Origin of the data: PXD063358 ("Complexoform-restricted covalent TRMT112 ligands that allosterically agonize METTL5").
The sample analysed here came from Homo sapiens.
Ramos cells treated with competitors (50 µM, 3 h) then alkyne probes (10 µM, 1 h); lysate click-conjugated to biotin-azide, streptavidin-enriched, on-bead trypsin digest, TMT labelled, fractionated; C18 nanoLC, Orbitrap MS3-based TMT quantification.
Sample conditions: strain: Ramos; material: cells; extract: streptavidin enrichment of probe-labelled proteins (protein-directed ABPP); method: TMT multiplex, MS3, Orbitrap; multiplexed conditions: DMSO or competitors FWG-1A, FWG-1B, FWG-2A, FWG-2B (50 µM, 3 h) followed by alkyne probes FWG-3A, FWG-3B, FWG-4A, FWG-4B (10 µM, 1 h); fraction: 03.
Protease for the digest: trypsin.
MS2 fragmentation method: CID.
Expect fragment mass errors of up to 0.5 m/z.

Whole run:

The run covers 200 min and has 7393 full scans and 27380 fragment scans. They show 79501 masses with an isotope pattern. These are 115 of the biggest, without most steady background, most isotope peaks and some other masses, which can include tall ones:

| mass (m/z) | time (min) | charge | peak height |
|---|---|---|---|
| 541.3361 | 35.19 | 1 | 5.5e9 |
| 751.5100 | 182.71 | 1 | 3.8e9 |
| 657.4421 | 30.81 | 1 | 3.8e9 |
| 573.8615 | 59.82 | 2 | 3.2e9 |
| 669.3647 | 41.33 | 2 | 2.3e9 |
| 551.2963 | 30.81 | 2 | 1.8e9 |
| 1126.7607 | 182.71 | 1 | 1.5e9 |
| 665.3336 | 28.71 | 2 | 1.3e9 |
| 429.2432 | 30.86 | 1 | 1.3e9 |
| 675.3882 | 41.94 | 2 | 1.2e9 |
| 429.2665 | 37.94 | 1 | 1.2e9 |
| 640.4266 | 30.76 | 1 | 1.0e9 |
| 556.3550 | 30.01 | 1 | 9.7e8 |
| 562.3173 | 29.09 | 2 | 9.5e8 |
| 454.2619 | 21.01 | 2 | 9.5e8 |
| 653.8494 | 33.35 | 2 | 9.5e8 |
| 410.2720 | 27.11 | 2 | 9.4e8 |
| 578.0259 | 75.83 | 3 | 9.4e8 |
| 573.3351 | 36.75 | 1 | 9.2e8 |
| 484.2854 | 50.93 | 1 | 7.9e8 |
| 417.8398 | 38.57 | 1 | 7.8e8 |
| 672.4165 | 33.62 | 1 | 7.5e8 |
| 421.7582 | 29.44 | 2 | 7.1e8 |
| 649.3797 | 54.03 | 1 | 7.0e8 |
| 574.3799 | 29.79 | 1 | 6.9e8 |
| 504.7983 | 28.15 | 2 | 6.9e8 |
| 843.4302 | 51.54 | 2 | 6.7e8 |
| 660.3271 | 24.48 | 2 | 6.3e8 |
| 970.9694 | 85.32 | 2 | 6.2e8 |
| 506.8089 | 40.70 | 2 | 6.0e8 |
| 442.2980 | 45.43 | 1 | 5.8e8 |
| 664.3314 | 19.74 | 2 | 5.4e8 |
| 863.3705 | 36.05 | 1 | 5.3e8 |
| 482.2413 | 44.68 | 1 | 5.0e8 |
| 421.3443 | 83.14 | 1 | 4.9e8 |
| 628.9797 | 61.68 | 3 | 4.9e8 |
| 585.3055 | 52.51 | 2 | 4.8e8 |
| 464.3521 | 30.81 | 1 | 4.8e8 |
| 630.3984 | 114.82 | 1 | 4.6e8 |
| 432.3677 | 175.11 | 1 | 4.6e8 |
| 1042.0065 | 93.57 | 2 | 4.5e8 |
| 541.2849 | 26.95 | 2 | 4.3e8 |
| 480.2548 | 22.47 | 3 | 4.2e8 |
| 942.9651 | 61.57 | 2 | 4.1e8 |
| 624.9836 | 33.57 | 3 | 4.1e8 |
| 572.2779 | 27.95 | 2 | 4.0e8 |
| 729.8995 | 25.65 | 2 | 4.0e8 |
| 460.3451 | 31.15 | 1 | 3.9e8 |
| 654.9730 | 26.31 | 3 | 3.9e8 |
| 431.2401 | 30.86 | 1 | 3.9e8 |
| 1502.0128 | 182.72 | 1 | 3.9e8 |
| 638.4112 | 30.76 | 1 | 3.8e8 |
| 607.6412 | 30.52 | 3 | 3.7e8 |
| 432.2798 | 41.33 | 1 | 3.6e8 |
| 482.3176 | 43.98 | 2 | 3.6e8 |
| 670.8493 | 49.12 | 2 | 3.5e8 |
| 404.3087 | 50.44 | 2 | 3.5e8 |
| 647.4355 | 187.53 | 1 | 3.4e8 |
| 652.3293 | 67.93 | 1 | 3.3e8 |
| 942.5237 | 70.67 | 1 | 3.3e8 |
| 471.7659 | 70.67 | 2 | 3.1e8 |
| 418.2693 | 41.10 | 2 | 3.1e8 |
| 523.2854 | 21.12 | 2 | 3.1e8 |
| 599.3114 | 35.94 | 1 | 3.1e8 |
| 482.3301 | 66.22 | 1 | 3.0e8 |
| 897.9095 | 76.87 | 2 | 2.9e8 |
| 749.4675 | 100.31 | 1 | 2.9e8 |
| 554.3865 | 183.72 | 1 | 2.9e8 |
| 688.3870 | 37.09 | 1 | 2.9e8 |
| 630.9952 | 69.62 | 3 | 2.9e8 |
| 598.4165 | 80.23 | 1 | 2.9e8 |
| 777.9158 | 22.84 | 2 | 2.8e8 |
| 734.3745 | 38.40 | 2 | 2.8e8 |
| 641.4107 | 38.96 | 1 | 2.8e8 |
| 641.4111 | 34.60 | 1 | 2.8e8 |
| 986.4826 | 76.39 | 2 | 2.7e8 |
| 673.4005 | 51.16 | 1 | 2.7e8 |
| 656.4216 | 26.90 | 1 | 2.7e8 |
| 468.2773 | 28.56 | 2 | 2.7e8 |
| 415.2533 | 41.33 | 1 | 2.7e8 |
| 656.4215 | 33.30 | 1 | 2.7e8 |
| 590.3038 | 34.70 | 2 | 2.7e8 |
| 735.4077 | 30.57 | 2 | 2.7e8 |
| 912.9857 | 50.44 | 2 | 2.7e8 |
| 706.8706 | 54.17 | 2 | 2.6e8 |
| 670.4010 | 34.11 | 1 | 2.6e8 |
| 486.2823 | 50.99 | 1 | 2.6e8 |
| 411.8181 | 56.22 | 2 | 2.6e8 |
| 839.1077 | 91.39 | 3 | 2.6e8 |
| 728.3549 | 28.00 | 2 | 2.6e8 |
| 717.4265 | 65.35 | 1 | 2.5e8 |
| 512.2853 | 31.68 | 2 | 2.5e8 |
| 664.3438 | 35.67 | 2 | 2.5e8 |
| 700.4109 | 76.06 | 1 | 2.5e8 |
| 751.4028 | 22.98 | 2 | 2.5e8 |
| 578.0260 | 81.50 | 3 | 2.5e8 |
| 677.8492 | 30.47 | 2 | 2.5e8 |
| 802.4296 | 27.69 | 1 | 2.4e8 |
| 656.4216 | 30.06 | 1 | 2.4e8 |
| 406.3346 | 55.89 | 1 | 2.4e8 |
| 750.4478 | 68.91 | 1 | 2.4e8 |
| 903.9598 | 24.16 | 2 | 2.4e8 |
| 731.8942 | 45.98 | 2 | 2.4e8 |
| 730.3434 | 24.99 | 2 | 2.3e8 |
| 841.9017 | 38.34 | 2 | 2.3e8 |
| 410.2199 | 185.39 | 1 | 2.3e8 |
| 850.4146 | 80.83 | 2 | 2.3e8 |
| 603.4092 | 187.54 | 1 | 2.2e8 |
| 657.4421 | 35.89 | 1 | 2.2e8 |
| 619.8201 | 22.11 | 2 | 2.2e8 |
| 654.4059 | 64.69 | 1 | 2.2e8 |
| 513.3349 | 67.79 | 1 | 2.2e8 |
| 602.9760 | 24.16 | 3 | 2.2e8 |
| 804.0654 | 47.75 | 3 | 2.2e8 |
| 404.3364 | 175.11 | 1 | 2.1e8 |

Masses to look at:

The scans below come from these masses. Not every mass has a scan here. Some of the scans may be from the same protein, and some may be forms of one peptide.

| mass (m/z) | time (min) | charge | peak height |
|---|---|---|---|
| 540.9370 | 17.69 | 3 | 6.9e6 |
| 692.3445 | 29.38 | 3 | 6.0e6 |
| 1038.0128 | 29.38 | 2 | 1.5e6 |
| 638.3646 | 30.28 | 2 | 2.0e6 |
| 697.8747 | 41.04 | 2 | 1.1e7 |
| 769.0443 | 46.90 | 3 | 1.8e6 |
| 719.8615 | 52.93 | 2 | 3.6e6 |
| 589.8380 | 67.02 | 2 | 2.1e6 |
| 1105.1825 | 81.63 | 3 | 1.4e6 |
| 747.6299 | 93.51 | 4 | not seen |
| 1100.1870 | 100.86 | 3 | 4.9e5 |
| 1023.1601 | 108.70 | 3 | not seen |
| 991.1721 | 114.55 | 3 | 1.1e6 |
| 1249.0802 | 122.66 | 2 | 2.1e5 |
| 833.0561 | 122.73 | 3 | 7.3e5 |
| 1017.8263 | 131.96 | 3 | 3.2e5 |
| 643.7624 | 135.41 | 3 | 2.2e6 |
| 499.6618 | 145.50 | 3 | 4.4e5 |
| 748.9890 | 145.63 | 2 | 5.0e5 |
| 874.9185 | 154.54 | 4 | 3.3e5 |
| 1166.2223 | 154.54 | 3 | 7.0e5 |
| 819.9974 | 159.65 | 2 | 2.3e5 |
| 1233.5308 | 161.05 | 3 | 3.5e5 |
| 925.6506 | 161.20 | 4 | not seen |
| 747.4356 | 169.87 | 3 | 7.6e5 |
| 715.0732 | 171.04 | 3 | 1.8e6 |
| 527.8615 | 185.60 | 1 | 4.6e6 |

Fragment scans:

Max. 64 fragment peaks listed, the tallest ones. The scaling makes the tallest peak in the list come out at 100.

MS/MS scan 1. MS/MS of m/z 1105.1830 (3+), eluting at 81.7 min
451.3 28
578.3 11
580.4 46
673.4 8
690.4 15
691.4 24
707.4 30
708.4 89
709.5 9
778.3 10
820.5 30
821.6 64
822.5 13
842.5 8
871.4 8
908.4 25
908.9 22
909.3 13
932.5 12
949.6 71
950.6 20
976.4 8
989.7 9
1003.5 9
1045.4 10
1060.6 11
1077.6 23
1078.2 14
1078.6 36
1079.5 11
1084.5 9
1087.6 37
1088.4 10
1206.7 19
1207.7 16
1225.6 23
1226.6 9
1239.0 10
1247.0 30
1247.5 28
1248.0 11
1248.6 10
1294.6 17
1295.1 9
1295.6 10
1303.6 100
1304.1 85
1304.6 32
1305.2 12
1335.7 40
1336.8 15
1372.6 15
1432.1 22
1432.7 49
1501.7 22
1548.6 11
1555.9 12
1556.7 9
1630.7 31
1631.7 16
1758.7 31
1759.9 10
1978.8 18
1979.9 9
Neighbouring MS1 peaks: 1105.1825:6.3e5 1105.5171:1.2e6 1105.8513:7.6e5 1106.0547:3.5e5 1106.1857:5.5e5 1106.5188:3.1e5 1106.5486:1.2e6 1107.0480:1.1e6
Sequence: (tmtpro)-C(cam)LELEEM(ox)M(ox)EEQGYEEQQIQEK(tmtpro) (confidence 99%)
Source protein: Serine/arginine repetitive matrix protein 2 (SRRM2, Q9UQ35)
Fragment matches:
  1303.6 b18 2+
  708.4 y3
  949.6 y5 or b5
  821.6 y4
  580.4 y2
  1335.7 y8
  1078.6 b6
  1758.7 b11
  1630.7 b10
  820.5 b4
  1247.0 b17 2+
  707.4 b3
  451.3 y1
  908.4 b12 2+
  691.4 y3-NH3
  1225.6 b7
  1077.6 y6
  1432.1 b20 2+
  1501.7 b9
  1206.7 y7
  1978.8 b13
  1294.6 b18-H2O 2+
  1207.7 y7 13C
  1631.7 b10 13C
  690.4 y3-H2O or b3-NH3
  1372.6 b8
  1336.8 y8 13C
  822.5 y4 13C
  932.5 y5-NH3 or b5-NH3
  1555.9 y10
  578.3 b2
  1079.5 b6 13C
  1060.6 y6-NH3 or b6-H2O
  1045.4 b14-H2O 2+ or y14 2+
  1759.9 b11 13C
  778.3 y10 2+
  709.5 y3 13C
  1226.6 b7 13C
  1979.9 b13 13C
  1556.7 y10 13C
  842.5 y11 2+

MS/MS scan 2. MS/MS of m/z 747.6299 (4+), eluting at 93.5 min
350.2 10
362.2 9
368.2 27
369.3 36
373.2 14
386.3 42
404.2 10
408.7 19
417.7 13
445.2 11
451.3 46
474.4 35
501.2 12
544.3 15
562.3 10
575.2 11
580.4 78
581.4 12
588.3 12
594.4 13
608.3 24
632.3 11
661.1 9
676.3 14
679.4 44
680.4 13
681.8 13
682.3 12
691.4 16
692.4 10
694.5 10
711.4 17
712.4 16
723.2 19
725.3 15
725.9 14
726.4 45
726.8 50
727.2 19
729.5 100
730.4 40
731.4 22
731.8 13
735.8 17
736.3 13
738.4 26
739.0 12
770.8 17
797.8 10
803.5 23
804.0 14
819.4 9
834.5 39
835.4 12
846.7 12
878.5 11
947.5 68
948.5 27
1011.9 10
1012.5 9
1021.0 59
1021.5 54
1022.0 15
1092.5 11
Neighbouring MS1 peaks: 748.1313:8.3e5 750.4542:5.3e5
Sequence: (tmtpro)-EQNSALPTSSQDEELM(ox)EVVEK(tmtpro) (confidence 90%)
Source protein: Serine/arginine repetitive matrix protein 2 (SRRM2, Q9UQ35)
Fragment matches:
  580.4 y2
  947.5 b6
  1021.0 y15 2+
  451.3 y1
  679.4 y3
  834.5 b5
  474.4 b6 2+
  948.5 b6 13C
  544.3 b2-H2O
  680.4 y3 13C
  581.4 y2 13C
  835.4 b5 13C
  878.5 y12 2+
  562.3 b2

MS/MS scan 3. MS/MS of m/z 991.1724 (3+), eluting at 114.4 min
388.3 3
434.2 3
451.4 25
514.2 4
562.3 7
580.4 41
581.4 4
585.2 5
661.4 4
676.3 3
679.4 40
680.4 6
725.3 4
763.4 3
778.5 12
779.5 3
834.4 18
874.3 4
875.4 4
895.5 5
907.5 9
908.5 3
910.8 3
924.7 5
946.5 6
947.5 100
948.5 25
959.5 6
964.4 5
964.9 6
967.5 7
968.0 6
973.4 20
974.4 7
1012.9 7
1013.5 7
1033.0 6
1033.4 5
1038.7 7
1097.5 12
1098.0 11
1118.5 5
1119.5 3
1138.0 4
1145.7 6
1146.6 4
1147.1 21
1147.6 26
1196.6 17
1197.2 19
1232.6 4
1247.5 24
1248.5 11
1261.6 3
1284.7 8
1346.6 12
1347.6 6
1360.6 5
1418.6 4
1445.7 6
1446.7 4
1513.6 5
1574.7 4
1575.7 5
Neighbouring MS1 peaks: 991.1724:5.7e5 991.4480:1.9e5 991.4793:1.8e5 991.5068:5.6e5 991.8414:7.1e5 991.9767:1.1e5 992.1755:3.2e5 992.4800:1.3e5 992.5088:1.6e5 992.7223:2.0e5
Against scan 2, this peptide measures about 16.00 Da lighter. Shared peaks include that scan's b5, b6, y1, y2 and y3. Moved by the same mass, divided by the ion's charge: that scan's y15 2+ to 1012.9.
Sequence: (tmtpro)-EQNSALPTSSQDEELMEVVEK(tmtpro) (confidence 99%)
Source protein: Serine/arginine repetitive matrix protein 2 (SRRM2, Q9UQ35)
Fragment matches:
  947.5 b6
  580.4 y2
  679.4 y3
  948.5 b6 13C
  451.4 y1
  1147.1 b18 2+
  834.4 b5
  1196.6 b19 2+
  778.5 y4
  1097.5 b17 2+
  907.5 y5
  1038.7 y6
  1012.9 y15 2+
  967.5 b15 2+
  680.4 y3 13C
  1145.7 b8
  1033.0 b16 2+
  964.4 y14 2+
  1146.6 b8 13C
  1232.6 b9
  1138.0 b18-H2O 2+
  661.4 y3-H2O
  581.4 y2 13C
  676.3 b3
  434.2 b1
  908.5 y5 13C
  779.5 y4 13C
  763.4 b4

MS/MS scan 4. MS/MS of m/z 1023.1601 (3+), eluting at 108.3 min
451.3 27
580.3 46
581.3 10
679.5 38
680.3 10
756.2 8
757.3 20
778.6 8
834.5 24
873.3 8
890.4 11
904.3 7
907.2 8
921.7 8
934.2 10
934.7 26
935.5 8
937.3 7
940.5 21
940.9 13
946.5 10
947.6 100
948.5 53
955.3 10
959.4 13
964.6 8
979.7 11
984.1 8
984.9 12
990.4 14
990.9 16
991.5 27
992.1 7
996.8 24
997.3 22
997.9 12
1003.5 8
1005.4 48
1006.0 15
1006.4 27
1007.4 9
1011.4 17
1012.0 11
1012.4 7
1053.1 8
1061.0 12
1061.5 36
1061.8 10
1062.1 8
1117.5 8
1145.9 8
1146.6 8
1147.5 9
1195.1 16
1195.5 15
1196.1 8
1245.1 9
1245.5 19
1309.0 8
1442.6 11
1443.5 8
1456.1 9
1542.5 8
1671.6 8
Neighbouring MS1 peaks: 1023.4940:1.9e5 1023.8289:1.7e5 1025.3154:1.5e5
Sequence: (tmtpro)-EQNSALPTSS(ph)QDEELM(ox)EVVEK(tmtpro) (confidence 40%); alternatively (tmtpro)-EQNSALPTS(ph)SQDEELM(ox)EVVEK(tmtpro) (confidence 40%); alternatively (tmtpro)-EQNSALPT(ph)SSQDEELM(ox)EVVEK(tmtpro) (confidence 10%)
Source protein: Serine/arginine repetitive matrix protein 2 (SRRM2, Q9UQ35)
Fragment matches, assuming the first:
  947.6 b6
  948.5 b6 13C
  580.3 y2
  679.5 y3
  1061.5 y15 2+
  451.3 y1
  834.5 b5
  1195.1 b18 2+
  990.9 parent-H3PO4 3+
  1012.0 y15-H3PO4 2+
  680.3 y3 13C
  581.3 y2 13C
  1147.5 y18-H3PO4 2+
  778.6 y4
  1117.5 y16 2+
  1003.5 y14-H2O 2+

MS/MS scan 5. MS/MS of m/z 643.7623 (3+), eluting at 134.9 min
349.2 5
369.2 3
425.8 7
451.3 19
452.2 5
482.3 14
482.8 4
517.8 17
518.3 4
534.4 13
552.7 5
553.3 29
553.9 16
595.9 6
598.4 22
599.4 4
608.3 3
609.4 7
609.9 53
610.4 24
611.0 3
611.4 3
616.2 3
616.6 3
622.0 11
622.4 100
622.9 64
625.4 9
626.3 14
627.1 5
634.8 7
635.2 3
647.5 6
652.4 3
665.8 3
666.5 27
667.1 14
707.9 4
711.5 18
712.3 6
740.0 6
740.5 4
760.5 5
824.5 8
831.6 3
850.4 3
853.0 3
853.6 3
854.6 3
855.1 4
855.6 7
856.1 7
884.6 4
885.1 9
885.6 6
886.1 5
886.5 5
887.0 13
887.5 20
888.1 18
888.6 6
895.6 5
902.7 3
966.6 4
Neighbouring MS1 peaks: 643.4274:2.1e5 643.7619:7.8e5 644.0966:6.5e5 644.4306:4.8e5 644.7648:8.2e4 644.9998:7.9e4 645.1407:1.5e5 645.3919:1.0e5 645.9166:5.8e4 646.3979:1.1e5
Sequence: (tmtpro)-K(tmtpro)ILAAIIM(ox)K(tmtpro) (confidence 99%)
Source protein: Double-stranded RNA-specific adenosine deaminase (ADAR, P55265)
Fragment matches:
  609.9 b6 2+
  553.3 b5 2+
  666.5 b7 2+
  598.4 y2
  451.3 y1
  711.5 y3
  517.8 b4 2+
  482.3 b3 2+
  824.5 y4
  712.3 y3 13C
  895.6 y5
  452.2 y1 13C
  599.4 y2 13C
  966.6 y6

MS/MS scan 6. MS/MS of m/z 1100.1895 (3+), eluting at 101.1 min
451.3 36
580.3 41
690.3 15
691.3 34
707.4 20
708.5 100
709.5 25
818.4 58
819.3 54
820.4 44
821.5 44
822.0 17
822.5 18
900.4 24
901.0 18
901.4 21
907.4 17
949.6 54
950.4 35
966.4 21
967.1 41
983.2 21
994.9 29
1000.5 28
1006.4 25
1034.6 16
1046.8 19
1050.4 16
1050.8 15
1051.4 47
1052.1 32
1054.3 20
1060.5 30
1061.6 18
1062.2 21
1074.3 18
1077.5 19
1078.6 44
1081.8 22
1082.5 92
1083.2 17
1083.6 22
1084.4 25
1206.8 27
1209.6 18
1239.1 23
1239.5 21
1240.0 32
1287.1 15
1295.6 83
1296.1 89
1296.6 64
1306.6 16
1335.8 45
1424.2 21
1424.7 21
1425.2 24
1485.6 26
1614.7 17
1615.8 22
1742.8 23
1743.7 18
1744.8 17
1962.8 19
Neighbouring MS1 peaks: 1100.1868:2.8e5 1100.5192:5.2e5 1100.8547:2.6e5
Sequence: (tmtpro)-C(cam)LELEEMM(ox)EEQGYEEQQIQEK(tmtpro) at M+1 (confidence 70%); alternatively (tmtpro)-C(cam)LELEEM(ox)MEEQGYEEQQIQEK(tmtpro) at M+1 (confidence 25%)
Source protein: Serine/arginine repetitive matrix protein 2 (SRRM2, Q9UQ35)
Fragment matches, assuming the first:
  708.5 y3
  1295.6 b18 2+
  949.6 y5
  1335.8 y8
  1078.6 b6
  580.3 y2
  451.3 y1
  950.4 y5 13C
  1240.0 y17 2+
  1060.5 b6-H2O or y6-NH3
  1206.8 y7
  1485.6 b9
  709.5 y3 13C
  900.4 b12 2+
  1742.8 b11
  1239.1 b17 2+
  1424.2 b20 2+
  707.4 b3
  1046.8 b14 2+
  1962.8 b13
  1077.5 y6
  1209.6 b7
  1743.7 b11 13C
  1614.7 b10
  907.4 y12 2+

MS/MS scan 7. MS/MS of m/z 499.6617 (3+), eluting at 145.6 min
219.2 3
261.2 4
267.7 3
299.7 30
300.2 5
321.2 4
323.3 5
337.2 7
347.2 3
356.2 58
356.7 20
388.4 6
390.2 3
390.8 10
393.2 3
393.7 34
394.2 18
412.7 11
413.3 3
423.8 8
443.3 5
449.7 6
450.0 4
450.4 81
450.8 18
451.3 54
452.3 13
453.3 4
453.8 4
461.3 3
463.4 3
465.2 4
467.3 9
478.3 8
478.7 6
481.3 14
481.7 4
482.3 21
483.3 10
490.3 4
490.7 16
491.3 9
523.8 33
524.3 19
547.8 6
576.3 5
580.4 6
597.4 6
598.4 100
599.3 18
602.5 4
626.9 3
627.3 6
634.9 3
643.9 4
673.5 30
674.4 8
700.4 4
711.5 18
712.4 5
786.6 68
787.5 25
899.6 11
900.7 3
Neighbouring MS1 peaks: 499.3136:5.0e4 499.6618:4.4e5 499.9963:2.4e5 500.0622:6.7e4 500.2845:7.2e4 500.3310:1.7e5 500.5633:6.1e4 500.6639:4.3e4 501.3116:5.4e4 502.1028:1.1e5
Compared with scan 5, this peptide measures about 432.30 Da lighter. Shared peaks include scan 5's y1, y2 and y3. Shifted by that mass, divided by the ion's charge: scan 5's b5 2+ to 337.2 (b4 2+ here), b6 2+ to 393.7 (b5 2+ here), b7 2+ to 450.4 (b6 2+ here).
Sequence: (tmtpro)-ILAAIIM(ox)K(tmtpro) (confidence 99%)
Source protein: Double-stranded RNA-specific adenosine deaminase (ADAR, P55265)
Fragment matches:
  598.4 y2
  450.4 b6 2+
  786.6 b5
  356.2 y3 2+
  451.3 y1
  393.7 b5 2+
  523.8 b7 2+
  299.7 y2 2+
  673.5 b4
  787.5 b5 13C
  711.5 y3
  599.3 y2 13C
  452.3 y1 13C
  899.6 b6
  412.7 y4 2+
  674.4 b4 13C
  337.2 b4 2+
  580.4 y2-H2O
  712.4 y3 13C
  602.5 b3
  900.7 b6 13C

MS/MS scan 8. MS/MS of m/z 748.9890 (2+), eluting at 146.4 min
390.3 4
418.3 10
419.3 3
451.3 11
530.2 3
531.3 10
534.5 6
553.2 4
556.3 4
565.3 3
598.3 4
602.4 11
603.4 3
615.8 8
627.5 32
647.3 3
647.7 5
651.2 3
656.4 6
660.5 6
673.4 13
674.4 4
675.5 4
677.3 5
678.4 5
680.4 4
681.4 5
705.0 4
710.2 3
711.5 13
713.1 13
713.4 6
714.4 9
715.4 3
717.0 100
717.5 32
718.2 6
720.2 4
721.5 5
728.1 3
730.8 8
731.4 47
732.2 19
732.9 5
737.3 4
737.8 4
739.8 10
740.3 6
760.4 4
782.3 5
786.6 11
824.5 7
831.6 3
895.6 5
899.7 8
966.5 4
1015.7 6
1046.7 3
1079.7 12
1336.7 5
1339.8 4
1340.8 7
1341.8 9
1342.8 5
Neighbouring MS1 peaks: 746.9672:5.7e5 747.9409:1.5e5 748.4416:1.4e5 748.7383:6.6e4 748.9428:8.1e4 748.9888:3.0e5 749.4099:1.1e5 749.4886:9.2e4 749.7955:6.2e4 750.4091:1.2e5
Same neutral mass as scan 7, in a different charge state. The peaks in common include that scan's b3, b4, b5, b6, y1, y2 and y3.
Sequence: (tmtpro)-ILAAIIM(ox)K(tmtpro) (confidence 99%)
Source protein: Double-stranded RNA-specific adenosine deaminase (ADAR, P55265)
Fragment matches:
  673.4 b4
  711.5 y3
  1079.7 y7
  602.4 b3
  451.3 y1
  786.6 b5
  739.8 parent-H2O 2+
  418.3 b1
  531.3 b2
  899.7 b6
  824.5 y4
  895.6 y5
  390.3 a1
  598.3 y2
  674.4 b4 13C
  603.4 b3 13C
  419.3 b1 13C
  1046.7 b7

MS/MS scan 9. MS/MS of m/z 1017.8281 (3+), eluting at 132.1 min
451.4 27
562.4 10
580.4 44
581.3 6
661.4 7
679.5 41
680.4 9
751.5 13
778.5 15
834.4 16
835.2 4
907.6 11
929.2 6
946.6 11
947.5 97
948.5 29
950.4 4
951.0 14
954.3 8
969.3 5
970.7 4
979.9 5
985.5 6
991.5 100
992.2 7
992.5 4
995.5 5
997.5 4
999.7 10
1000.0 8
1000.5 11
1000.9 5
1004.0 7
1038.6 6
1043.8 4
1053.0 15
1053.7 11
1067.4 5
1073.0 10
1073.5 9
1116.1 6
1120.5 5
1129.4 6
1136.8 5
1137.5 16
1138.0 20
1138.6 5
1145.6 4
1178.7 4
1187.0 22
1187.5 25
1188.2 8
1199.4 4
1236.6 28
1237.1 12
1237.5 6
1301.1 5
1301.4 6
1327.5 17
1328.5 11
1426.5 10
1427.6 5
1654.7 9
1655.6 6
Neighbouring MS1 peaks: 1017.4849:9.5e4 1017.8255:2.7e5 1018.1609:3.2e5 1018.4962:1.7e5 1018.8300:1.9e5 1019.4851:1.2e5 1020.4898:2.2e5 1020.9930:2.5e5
Sequence: (tmtpro)-EQNSALPTSS(ph)QDEELMEVVEK(tmtpro) (confidence 50%); alternatively (tmtpro)-EQNSALPTS(ph)SQDEELMEVVEK(tmtpro) (confidence 40%)
Source protein: Serine/arginine repetitive matrix protein 2 (SRRM2, Q9UQ35)
Fragment matches, assuming the first:
  947.5 b6
  580.4 y2
  679.5 y3
  948.5 b6 13C
  1236.6 b19 2+
  451.4 y1
  1187.0 b18 2+
  834.4 b5
  1137.5 b17 2+
  1053.0 y15 2+
  778.5 y4
  951.0 b14 2+
  907.6 y5
  562.4 b2
  1073.0 b16 2+
  680.4 y3 13C
  954.3 y13 2+
  1004.0 y15-H3PO4 2+
  661.4 y3-H2O
  1038.6 y6
  581.3 y2 13C
  995.5 y14-H2O 2+
  1145.6 b8
  835.2 b5 13C

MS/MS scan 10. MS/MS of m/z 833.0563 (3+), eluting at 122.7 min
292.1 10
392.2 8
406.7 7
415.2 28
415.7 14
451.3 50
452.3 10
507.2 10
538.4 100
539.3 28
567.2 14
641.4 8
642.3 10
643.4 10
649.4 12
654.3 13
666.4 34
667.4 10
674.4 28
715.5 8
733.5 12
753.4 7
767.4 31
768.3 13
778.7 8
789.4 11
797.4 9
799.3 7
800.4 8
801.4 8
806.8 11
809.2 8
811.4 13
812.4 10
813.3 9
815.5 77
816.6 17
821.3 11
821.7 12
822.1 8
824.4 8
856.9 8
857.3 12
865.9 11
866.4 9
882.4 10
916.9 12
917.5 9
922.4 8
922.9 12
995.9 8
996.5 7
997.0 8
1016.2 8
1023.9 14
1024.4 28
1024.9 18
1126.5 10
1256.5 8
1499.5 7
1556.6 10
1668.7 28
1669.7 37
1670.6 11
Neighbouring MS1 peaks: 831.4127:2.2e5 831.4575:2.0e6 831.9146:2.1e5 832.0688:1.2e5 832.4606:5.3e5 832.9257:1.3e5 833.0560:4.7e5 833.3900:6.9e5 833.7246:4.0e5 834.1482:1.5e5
Sequence: DYLDFLDDEEDQGIYQSK(tmtpro) (confidence 99%)
Source protein: DNA replication licensing factor MCM3 (MCM3, P25205)
Fragment matches:
  538.4 y2
  451.3 y1
  666.4 y3
  767.4 b6
  1024.4 b17 2+
  1668.7 b14
  415.2 y4 2+
  539.3 y2 13C
  768.3 b6 13C
  654.3 b5
  649.4 y3-NH3
  916.9 b15 2+
  922.9 y13 2+
  865.9 y12 2+
  507.2 b4
  667.4 y3 13C
  452.3 y1 13C
  1126.5 b9
  882.4 b7
  856.9 y12-H2O 2+
  778.7 b13 2+
  995.9 y14 2+
  392.2 b3
  799.3 y11-H2O 2+

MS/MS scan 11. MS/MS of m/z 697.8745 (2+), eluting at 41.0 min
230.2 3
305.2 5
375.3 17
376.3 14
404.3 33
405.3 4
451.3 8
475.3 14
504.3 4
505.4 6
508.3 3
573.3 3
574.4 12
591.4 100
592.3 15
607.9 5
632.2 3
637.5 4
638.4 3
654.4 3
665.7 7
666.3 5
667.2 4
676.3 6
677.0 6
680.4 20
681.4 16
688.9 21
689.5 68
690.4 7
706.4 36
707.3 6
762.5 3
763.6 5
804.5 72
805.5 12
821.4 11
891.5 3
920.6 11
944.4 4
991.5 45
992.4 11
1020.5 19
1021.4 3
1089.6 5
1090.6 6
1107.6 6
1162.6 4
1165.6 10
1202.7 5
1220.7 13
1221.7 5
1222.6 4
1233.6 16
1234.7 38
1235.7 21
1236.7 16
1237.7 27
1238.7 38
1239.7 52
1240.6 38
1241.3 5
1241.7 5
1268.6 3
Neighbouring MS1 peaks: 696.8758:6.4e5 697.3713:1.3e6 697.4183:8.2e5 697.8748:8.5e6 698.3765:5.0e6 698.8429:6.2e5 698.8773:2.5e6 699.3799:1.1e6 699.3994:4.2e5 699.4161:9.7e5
Sequence: (tmtpro)-VAVDDSESLR (confidence 99%)
Source protein: Ubiquitin carboxyl-terminal hydrolase 34 (USP34, Q70CQ2)
Fragment matches:
  591.4 y5
  804.5 b5
  991.5 y9
  706.4 y6
  404.3 b1
  688.9 parent-H2O 2+
  1020.5 b7
  375.3 y3
  592.3 y5 13C
  475.3 b2
  1220.7 b9
  805.5 b5 13C
  574.4 b3
  992.4 y9 13C
  920.6 y8
  821.4 y7
  707.3 y6 13C
  1107.6 b8
  1090.6 b8-NH3
  1202.7 b9-H2O
  1089.6 b8-H2O
  1221.7 b9 13C
  405.3 b1 13C
  504.3 y4
  891.5 b6
  573.3 y5-H2O
  1021.4 b7 13C

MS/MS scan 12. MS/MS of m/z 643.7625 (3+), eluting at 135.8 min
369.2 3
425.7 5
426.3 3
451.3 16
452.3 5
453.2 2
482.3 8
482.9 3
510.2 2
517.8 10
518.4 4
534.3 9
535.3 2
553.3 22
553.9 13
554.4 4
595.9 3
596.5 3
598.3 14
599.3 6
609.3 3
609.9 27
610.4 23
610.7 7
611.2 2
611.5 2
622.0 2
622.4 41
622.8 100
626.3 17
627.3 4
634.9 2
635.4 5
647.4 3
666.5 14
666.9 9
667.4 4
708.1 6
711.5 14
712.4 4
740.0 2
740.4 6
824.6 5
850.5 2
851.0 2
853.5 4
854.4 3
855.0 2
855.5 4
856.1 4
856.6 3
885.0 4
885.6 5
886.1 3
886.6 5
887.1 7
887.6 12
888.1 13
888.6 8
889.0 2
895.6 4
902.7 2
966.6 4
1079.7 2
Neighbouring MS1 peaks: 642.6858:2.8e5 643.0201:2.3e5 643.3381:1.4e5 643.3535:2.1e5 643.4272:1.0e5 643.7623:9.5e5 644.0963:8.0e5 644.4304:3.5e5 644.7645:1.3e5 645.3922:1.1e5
The same precursor as scan 5. Shared peaks include that scan's b6 2+, b7 2+, y1, y2, y3, y4, y5 and y6.
Sequence: (tmtpro)-K(tmtpro)ILAAIIM(ox)K(tmtpro) (confidence 99%)
Source protein: Double-stranded RNA-specific adenosine deaminase (ADAR, P55265)
Fragment matches:
  609.9 b6 2+
  553.3 b5 2+
  451.3 y1
  666.5 b7 2+
  711.5 y3
  598.3 y2
  517.8 b4 2+
  482.3 b3 2+
  599.3 y2 13C
  452.3 y1 13C
  824.6 y4
  712.4 y3 13C
  966.6 y6
  895.6 y5
  850.5 b2
  1079.7 y7

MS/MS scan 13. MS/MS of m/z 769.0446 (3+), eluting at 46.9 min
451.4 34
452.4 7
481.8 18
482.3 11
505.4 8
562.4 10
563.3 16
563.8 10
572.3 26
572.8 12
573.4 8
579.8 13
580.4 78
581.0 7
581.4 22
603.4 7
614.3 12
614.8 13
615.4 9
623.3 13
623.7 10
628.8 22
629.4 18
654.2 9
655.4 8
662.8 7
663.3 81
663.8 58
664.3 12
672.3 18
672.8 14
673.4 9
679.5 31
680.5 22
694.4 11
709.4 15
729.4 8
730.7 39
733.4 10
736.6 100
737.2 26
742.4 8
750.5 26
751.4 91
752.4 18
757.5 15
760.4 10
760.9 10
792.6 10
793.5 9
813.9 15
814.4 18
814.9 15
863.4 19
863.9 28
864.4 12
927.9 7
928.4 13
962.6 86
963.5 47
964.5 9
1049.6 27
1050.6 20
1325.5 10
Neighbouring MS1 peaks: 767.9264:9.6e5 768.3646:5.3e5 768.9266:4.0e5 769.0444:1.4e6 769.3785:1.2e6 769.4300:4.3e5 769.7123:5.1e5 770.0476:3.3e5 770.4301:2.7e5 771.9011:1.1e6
Sequence: (tmtpro)-SSGHSS(ph)SELSPDAVEK(tmtpro) (confidence 65%); alternatively (tmtpro)-SSGHSSS(ph)ELSPDAVEK(tmtpro) (confidence 15%); alternatively (tmtpro)-SSGHS(ph)SSELSPDAVEK(tmtpro) (confidence 15%); alternatively (tmtpro)-SS(ph)GHSSSELSPDAVEK(tmtpro) (confidence 5%)
Source protein: Serine/arginine repetitive matrix protein 2 (SRRM2, Q9UQ35)
Fragment matches, assuming the first:
  736.6 parent-H3PO4 3+
  962.6 y6
  663.3 b10-H2O 2+
  580.4 y2
  963.5 y6 13C
  451.4 y1
  679.5 y3
  1049.6 y7
  572.3 b8 2+
  750.5 y4
  628.8 b9 2+
  1050.6 y7 13C
  863.4 b14 2+
  481.8 y6 2+
  813.9 b13 2+
  579.8 b9-H3PO4 2+
  623.3 b10-H3PO4 2+
  562.4 y2-H2O
  760.4 b5
  742.4 b5-H2O
  729.4 b12-H3PO4 2+
  452.4 y1 13C
  927.9 b15 2+

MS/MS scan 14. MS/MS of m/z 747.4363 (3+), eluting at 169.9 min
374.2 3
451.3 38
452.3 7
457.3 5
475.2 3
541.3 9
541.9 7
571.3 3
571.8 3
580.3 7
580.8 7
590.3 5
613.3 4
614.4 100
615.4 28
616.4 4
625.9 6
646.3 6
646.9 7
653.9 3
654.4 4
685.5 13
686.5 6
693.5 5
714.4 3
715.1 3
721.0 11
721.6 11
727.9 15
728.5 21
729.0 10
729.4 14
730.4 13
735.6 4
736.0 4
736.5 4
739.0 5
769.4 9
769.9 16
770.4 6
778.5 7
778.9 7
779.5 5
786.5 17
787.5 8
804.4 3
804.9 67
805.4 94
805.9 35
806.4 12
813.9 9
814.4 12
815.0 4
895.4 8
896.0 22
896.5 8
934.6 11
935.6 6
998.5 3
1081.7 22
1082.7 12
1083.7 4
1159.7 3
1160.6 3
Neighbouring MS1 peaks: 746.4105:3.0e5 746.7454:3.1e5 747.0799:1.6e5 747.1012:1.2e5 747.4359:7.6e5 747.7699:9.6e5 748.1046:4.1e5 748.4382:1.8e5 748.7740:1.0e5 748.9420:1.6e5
Sequence: (tmtpro)-IFQIQFPLYTAYK(tmtpro) (confidence 99%)
Source protein: Ubiquitin carboxyl-terminal hydrolase 34 (USP34, Q70CQ2)
Fragment matches:
  614.4 y2
  804.9 b11-H2O 2+
  451.3 y1
  615.4 y2 13C
  1081.7 b6
  896.0 b12 2+
  786.5 y4
  727.9 b9 2+
  685.5 y3
  1082.7 b6 13C
  814.4 b11 2+
  934.6 b5
  541.3 b6 2+
  769.4 y4-NH3 or b10-H2O 2+
  787.5 y4 13C
  452.3 y1 13C
  686.5 y3 13C
  935.6 b5 13C
  693.5 b3
  1159.7 y7
  653.9 y8 2+
  1160.6 y7 13C

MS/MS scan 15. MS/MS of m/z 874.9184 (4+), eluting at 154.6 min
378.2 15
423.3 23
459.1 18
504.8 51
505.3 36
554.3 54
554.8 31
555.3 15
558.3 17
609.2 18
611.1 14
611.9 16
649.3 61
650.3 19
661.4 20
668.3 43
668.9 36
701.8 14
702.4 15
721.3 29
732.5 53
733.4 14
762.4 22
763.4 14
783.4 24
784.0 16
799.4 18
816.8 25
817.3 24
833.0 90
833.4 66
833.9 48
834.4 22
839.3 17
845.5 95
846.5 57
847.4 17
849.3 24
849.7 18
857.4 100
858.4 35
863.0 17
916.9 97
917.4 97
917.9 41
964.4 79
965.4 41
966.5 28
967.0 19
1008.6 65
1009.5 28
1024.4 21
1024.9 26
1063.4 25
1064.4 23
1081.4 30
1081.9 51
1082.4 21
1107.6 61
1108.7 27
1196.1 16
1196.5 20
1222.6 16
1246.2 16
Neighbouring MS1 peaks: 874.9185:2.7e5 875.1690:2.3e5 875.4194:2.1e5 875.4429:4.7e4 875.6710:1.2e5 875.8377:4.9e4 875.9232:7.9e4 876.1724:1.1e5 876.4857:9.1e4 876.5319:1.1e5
Sequence: (tmtpro)-EQVALYVDLDDVAEDDPELVDSIC(cam)ENAR (confidence 99%)
Source protein: DNA replication licensing factor MCM7 (MCM7, P33993)
Fragment matches:
  916.9 y16 2+
  845.5 b5
  964.4 y8
  1008.6 b6
  649.3 y5
  1107.6 b7
  846.5 b5 13C
  732.5 b4
  1081.9 y19 2+
  965.4 y8 13C
  1009.5 b6 13C
  1108.7 b7 13C
  1063.4 y9
  816.8 y14 2+
  849.3 y7
  762.4 y6
  1024.4 y18 2+
  661.4 b3
  650.3 y5 13C
  1222.6 b8
  733.4 b4 13C
  701.8 y12 2+
  763.4 y6 13C

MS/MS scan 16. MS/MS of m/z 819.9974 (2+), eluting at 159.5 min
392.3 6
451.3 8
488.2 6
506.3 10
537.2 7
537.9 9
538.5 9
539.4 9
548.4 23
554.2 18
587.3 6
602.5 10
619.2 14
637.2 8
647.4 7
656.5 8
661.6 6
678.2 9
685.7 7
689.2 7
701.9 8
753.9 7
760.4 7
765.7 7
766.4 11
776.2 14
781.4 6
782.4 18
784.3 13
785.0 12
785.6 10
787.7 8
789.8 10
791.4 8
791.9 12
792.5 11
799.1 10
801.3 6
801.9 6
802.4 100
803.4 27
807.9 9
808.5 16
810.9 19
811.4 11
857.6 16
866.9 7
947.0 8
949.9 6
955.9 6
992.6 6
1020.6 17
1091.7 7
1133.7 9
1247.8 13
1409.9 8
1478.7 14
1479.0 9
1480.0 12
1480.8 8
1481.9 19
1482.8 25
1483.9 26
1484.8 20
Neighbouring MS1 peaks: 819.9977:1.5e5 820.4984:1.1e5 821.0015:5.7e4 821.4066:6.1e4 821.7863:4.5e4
Sequence: (tmtpro)-SNIYPIVLFIR (confidence 99%)
Source protein: Caspase recruitment domain-containing protein 11 (CARD11, Q9BXL7)
Fragment matches:
  548.4 y4
  810.9 parent-H2O 2+
  782.4 b4
  1020.6 y8
  857.6 y7
  619.2 b3
  1247.8 y10
  506.3 b2
  1133.7 y9
  1091.7 b7
  647.4 y5
  760.4 y6
  488.2 b2-H2O
  992.6 b6
  392.3 b1

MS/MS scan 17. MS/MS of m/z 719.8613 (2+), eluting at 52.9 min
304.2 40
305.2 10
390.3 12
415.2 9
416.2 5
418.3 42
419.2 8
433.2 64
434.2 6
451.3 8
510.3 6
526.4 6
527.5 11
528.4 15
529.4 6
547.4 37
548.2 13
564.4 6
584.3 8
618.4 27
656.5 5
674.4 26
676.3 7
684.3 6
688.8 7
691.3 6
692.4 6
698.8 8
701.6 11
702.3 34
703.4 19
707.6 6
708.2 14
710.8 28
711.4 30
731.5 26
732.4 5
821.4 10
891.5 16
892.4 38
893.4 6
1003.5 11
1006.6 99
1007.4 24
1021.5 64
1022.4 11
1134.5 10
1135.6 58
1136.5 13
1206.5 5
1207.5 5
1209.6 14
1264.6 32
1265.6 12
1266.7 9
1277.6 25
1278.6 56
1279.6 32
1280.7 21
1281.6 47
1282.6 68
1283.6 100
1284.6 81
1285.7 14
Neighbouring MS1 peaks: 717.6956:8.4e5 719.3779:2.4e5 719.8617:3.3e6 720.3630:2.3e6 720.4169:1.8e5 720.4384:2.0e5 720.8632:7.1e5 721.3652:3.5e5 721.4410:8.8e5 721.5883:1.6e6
Sequence: (tmtpro)-IEALC(cam)DEER (confidence 99%)
Source protein: Splicing factor, suppressor of white-apricot homolog (SFSWAP, Q12872)
Fragment matches:
  1006.6 b6
  433.2 y3
  1021.5 y8
  1135.6 b7
  418.3 b1
  304.2 y2
  892.4 y7
  547.4 b2
  1264.6 b8
  710.8 parent-H2O 2+
  618.4 b3
  731.5 b4
  1007.4 b6 13C
  891.5 b5
  708.2 y5
  548.2 y4
  1136.5 b7 13C
  1265.6 b8 13C
  390.3 a1
  1003.5 y8-H2O
  1022.4 y8 13C
  821.4 y6
  415.2 y3-H2O
  419.2 b1 13C
  893.4 y7 13C
  434.2 y3 13C
  691.3 y5-NH3
  732.4 b4 13C

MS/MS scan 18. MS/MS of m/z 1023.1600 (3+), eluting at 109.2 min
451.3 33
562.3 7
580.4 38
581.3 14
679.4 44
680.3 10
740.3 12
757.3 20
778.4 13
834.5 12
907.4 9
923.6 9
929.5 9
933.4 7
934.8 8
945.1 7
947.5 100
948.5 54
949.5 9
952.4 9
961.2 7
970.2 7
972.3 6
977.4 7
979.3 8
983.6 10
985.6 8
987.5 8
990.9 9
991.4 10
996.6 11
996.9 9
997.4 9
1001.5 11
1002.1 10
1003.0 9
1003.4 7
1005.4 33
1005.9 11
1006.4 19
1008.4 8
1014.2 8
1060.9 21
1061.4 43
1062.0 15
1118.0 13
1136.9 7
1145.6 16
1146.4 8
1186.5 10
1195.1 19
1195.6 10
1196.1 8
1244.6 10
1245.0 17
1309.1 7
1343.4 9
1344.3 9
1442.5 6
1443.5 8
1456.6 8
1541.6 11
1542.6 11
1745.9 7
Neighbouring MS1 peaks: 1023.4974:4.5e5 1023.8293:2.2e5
Sequence: (tmtpro)-EQNSALPTSS(ph)QDEELM(ox)EVVEK(tmtpro) (confidence 40%); alternatively (tmtpro)-EQNSALPTS(ph)SQDEELM(ox)EVVEK(tmtpro) (confidence 35%); alternatively (tmtpro)-EQNSALPT(ph)SSQDEELM(ox)EVVEK(tmtpro) (confidence 15%)
Source protein: Serine/arginine repetitive matrix protein 2 (SRRM2, Q9UQ35)
Fragment matches, assuming the first:
  947.5 b6
  948.5 b6 13C
  679.4 y3
  1061.4 y15 2+
  580.4 y2
  451.3 y1
  1195.1 b18 2+
  1145.6 b8 or b17 2+
  581.3 y2 13C
  778.4 y4
  1118.0 y16 2+
  834.5 b5
  1244.6 b19 2+ or y19-H2O 2+
  680.3 y3 13C
  907.4 y5
  990.9 parent-H3PO4 3+
  929.5 b6-H2O
  1003.4 y14-H2O 2+

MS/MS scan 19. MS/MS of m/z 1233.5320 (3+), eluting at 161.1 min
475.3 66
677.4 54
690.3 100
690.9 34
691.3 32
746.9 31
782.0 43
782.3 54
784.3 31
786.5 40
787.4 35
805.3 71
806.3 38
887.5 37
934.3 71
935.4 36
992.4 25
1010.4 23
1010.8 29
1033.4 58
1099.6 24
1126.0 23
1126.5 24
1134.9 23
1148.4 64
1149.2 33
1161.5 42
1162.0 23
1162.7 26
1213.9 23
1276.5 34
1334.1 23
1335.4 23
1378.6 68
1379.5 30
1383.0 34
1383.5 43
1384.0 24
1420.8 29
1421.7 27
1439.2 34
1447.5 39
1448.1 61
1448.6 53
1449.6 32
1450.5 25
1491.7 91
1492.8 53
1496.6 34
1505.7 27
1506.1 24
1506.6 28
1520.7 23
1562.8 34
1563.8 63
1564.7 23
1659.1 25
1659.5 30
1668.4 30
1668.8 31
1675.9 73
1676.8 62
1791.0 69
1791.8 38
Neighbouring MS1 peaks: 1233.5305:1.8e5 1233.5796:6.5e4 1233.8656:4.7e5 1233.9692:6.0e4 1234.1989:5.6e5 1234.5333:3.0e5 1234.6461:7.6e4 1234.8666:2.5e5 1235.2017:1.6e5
Sequence: (tmtpro)-GLPDVTDC(cam)EEAALDDLC(cam)AAETDVEDPEVEC(cam)G (confidence 99%)
Source protein: ATR-interacting protein (ATRIP, Q8WXE1)
Fragment matches:
  690.3 y6
  1491.7 b11
  1675.9 b13
  805.3 y7
  934.3 y8
  1791.0 b14
  1378.6 y12
  475.3 b2
  1148.4 y10
  1676.8 b13 13C
  1448.1 b24 2+
  1033.4 y9
  1492.8 b11 13C
  1383.5 b23 2+
  1161.5 b19 2+
  786.5 b5
  806.3 y7 13C
  1791.8 b14 13C
  887.5 b6
  935.4 y8 13C
  1276.5 b21 2+
  1562.8 b12
  1149.2 y10 13C
  1449.6 y13
  1379.5 y12 13C
  1420.8 b10
  1421.7 b10 13C
  1505.7 b25 2+
  1450.5 y13 13C
  1010.4 b16 2+
  1520.7 y14
  1334.1 b22 2+

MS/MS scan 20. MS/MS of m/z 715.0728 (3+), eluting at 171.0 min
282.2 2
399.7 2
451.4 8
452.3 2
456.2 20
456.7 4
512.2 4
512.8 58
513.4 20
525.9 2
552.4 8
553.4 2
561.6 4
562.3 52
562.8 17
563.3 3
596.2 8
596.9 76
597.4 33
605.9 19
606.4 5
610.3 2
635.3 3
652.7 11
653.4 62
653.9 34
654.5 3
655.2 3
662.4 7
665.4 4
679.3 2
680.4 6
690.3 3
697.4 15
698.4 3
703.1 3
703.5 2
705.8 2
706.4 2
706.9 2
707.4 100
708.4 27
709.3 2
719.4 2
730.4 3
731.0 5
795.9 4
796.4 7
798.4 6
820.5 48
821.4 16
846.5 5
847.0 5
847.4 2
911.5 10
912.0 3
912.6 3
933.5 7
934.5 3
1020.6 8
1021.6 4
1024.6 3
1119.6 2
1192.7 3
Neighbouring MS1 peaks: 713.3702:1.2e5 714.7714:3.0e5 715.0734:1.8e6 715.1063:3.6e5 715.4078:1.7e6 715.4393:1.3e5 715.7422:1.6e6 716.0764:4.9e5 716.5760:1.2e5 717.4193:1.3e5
Sequence: (tmtpro)-TSAAYLLVSLIPSNSFR (confidence 99%)
Source protein: Ubiquitin carboxyl-terminal hydrolase 34 (USP34, Q70CQ2)
Fragment matches:
  707.4 y6
  596.9 b9-H2O 2+
  653.4 b10-H2O 2+
  512.8 b7 2+
  562.3 b8 2+
  820.5 y7
  708.4 y6 13C
  456.2 b6 2+
  605.9 b9 2+
  821.4 y7 13C
  911.5 b6
  1020.6 y9
  933.5 y8
  662.4 b10 2+
  798.4 b5
  1021.6 y9 13C
  690.3 y6-NH3
  635.3 b4
  1024.6 b7
  1192.7 b9-H2O
  934.5 y8 13C
  1119.6 y10
  610.3 y5

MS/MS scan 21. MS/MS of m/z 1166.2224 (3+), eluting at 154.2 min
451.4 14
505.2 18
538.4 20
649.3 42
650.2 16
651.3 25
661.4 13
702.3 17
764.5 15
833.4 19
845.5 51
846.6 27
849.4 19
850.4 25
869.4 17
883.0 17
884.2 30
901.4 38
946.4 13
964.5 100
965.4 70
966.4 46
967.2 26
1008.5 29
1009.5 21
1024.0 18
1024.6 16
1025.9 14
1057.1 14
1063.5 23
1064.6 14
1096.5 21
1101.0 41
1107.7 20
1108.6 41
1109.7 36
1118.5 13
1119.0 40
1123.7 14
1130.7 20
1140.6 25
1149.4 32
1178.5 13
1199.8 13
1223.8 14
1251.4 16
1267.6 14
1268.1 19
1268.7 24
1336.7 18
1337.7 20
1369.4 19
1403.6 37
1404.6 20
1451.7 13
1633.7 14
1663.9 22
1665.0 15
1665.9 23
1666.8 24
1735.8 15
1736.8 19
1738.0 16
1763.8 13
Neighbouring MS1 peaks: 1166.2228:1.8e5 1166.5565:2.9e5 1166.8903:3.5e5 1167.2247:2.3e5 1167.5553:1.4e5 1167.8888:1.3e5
The same neutral mass as scan 15, in a different charge state and at about the same time. Shared peaks include scan 15's b5, b6, b7, y5, y7, y8, y9 and y18 2+.
Sequence: (tmtpro)-EQVALYVDLDDVAEDDPELVDSIC(cam)ENAR (confidence 90%)
Source protein: DNA replication licensing factor MCM7 (MCM7, P33993)
Fragment matches:
  964.5 y8
  965.4 y8 13C
  845.5 b5
  649.3 y5
  1008.5 b6
  846.6 b5 13C
  1063.5 y9
  1009.5 b6 13C
  1096.5 b17 2+
  1107.7 b7
  1736.8 b13 13C
  849.4 y7
  1024.0 y18 2+
  650.2 y5 13C
  1735.8 b13
  1064.6 y9 13C
  661.4 b3

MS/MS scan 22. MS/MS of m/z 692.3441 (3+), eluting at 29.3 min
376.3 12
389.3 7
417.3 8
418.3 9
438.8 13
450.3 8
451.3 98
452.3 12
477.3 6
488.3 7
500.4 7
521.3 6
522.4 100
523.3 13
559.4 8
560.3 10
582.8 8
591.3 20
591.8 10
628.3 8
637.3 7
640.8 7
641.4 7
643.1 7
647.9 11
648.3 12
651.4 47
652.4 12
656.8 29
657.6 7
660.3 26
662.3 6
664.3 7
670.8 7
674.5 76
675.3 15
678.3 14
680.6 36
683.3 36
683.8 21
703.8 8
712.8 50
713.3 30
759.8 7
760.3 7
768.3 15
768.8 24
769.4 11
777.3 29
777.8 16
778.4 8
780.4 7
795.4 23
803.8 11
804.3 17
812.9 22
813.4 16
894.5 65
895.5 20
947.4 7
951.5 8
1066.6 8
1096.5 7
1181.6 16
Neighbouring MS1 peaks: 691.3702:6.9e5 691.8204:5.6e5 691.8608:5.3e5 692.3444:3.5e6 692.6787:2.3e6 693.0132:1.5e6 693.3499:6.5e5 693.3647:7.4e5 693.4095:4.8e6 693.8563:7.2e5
Sequence: (tmtpro)-ATC(cam)GTVGDDNEEAK(tmtpro) (confidence 99%)
Source protein: Coilin (COIL, P38432)
Fragment matches:
  522.4 y2
  451.3 y1
  894.5 y5 or b6
  712.8 b11 2+
  651.4 y3
  795.4 b5
  812.9 b13 2+
  591.3 b9 2+ or y8 2+
  777.8 b12 2+
  1181.6 y8 or b9
  768.3 b12-H2O 2+
  523.3 y2 13C
  452.3 y1 13C
  376.3 b1
  648.3 b10 2+
  652.4 y3 13C
  803.8 b13-H2O 2+
  1066.6 b8
  951.5 b7
  780.4 y4
  637.3 b3
  640.8 y9 2+
  477.3 b2

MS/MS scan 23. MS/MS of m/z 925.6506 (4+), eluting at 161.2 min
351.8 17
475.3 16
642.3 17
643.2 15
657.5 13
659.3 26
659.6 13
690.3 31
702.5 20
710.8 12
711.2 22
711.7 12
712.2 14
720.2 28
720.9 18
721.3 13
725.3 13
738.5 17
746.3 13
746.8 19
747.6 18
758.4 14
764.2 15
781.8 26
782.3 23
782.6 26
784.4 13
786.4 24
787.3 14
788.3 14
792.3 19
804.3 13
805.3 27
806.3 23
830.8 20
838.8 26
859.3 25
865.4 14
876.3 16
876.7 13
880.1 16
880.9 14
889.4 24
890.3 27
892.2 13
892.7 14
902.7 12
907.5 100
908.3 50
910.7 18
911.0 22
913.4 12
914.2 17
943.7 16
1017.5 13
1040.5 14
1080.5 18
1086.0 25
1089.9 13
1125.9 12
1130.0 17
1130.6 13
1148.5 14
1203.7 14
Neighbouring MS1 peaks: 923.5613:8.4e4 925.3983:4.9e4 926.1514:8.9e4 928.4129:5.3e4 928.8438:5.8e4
Sequence: (tmtpro)-GLPDVTDC(cam)EEAALDDLC(cam)AAETDVEDPEVEC(cam)G at M+1 (confidence 60%); alternatively other (confidence 40%)
Source protein: ATR-interacting protein (ATRIP, Q8WXE1), if the peptide is right
Fragment matches:
  690.3 y6
  805.3 y7
  786.4 b5
  475.3 b2
  1148.5 y10
  787.3 b5 13C
  1089.9 b17 2+

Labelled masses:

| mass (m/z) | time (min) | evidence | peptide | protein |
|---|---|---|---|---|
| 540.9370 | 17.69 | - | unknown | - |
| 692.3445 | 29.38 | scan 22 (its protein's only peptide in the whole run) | (tmtpro)-ATC(cam)GTVGDDNEEAK(tmtpro) | COIL (rests on one peptide) |
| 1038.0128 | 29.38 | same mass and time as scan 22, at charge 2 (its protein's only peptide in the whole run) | (tmtpro)-ATC(cam)GTVGDDNEEAK(tmtpro) | COIL (rests on one peptide) |
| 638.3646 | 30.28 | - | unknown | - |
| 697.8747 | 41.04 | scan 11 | (tmtpro)-VAVDDSESLR | USP34 |
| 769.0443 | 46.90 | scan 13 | (tmtpro)-SSGHSS(ph)SELSPDAVEK(tmtpro) (site uncertain) | SRRM2 |
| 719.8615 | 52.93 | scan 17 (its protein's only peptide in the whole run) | (tmtpro)-IEALC(cam)DEER | SFSWAP (rests on one peptide) |
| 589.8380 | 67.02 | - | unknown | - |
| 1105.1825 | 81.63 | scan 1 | (tmtpro)-C(cam)LELEEM(ox)M(ox)EEQGYEEQQIQEK(tmtpro) | SRRM2 |
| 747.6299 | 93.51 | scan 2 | (tmtpro)-EQNSALPTSSQDEELM(ox)EVVEK(tmtpro) | SRRM2 |
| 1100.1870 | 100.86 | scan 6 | (tmtpro)-C(cam)LELEEMM(ox)EEQGYEEQQIQEK(tmtpro) at M+1 (site uncertain) | SRRM2 |
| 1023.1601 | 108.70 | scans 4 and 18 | (tmtpro)-EQNSALPTSS(ph)QDEELM(ox)EVVEK(tmtpro) (site uncertain) | SRRM2 |
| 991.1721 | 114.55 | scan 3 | (tmtpro)-EQNSALPTSSQDEELMEVVEK(tmtpro) | SRRM2 |
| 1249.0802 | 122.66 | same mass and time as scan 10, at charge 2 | DYLDFLDDEEDQGIYQSK(tmtpro) | MCM3 |
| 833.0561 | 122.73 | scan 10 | DYLDFLDDEEDQGIYQSK(tmtpro) | MCM3 |
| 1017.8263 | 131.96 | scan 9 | (tmtpro)-EQNSALPTSS(ph)QDEELMEVVEK(tmtpro) (site uncertain) | SRRM2 |
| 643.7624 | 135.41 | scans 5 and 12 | (tmtpro)-K(tmtpro)ILAAIIM(ox)K(tmtpro) | ADAR |
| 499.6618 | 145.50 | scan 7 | (tmtpro)-ILAAIIM(ox)K(tmtpro) | ADAR |
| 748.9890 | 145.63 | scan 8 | (tmtpro)-ILAAIIM(ox)K(tmtpro) | ADAR |
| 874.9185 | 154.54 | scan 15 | (tmtpro)-EQVALYVDLDDVAEDDPELVDSIC(cam)ENAR | MCM7 |
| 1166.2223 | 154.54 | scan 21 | (tmtpro)-EQVALYVDLDDVAEDDPELVDSIC(cam)ENAR | MCM7 |
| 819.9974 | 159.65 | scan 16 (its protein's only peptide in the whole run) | (tmtpro)-SNIYPIVLFIR | CARD11 (rests on one peptide) |
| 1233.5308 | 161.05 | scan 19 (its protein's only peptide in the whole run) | (tmtpro)-GLPDVTDC(cam)EEAALDDLC(cam)AAETDVEDPEVEC(cam)G | ATRIP (rests on one peptide) |
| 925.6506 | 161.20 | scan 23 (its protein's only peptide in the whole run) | (tmtpro)-GLPDVTDC(cam)EEAALDDLC(cam)AAETDVEDPEVEC(cam)G at M+1 (uncertain) | ATRIP, if the peptide is right (rests on one peptide) |
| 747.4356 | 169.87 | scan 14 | (tmtpro)-IFQIQFPLYTAYK(tmtpro) | USP34 |
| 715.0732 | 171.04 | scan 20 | (tmtpro)-TSAAYLLVSLIPSNSFR | USP34 |
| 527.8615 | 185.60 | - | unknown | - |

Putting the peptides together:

- Scans 1, 2, 3, 4, 6, 9, 13 and 18: 3 peptides of Serine/arginine repetitive matrix protein 2 (SRRM2, Q9UQ35). These scans cover residues 70-90, 1224-1244 and 1378-1393 of its 2752 residues.
- Scans 5, 7, 8 and 12: 2 peptides of Double-stranded RNA-specific adenosine deaminase (ADAR, P55265). These scans cover residues 867-875 of its 1226 residues.
- Scans 11, 14 and 20: 3 peptides of Ubiquitin carboxyl-terminal hydrolase 34 (USP34, Q70CQ2). These scans cover residues 164-176, 1370-1379 and 2682-2698 of its 3546 residues.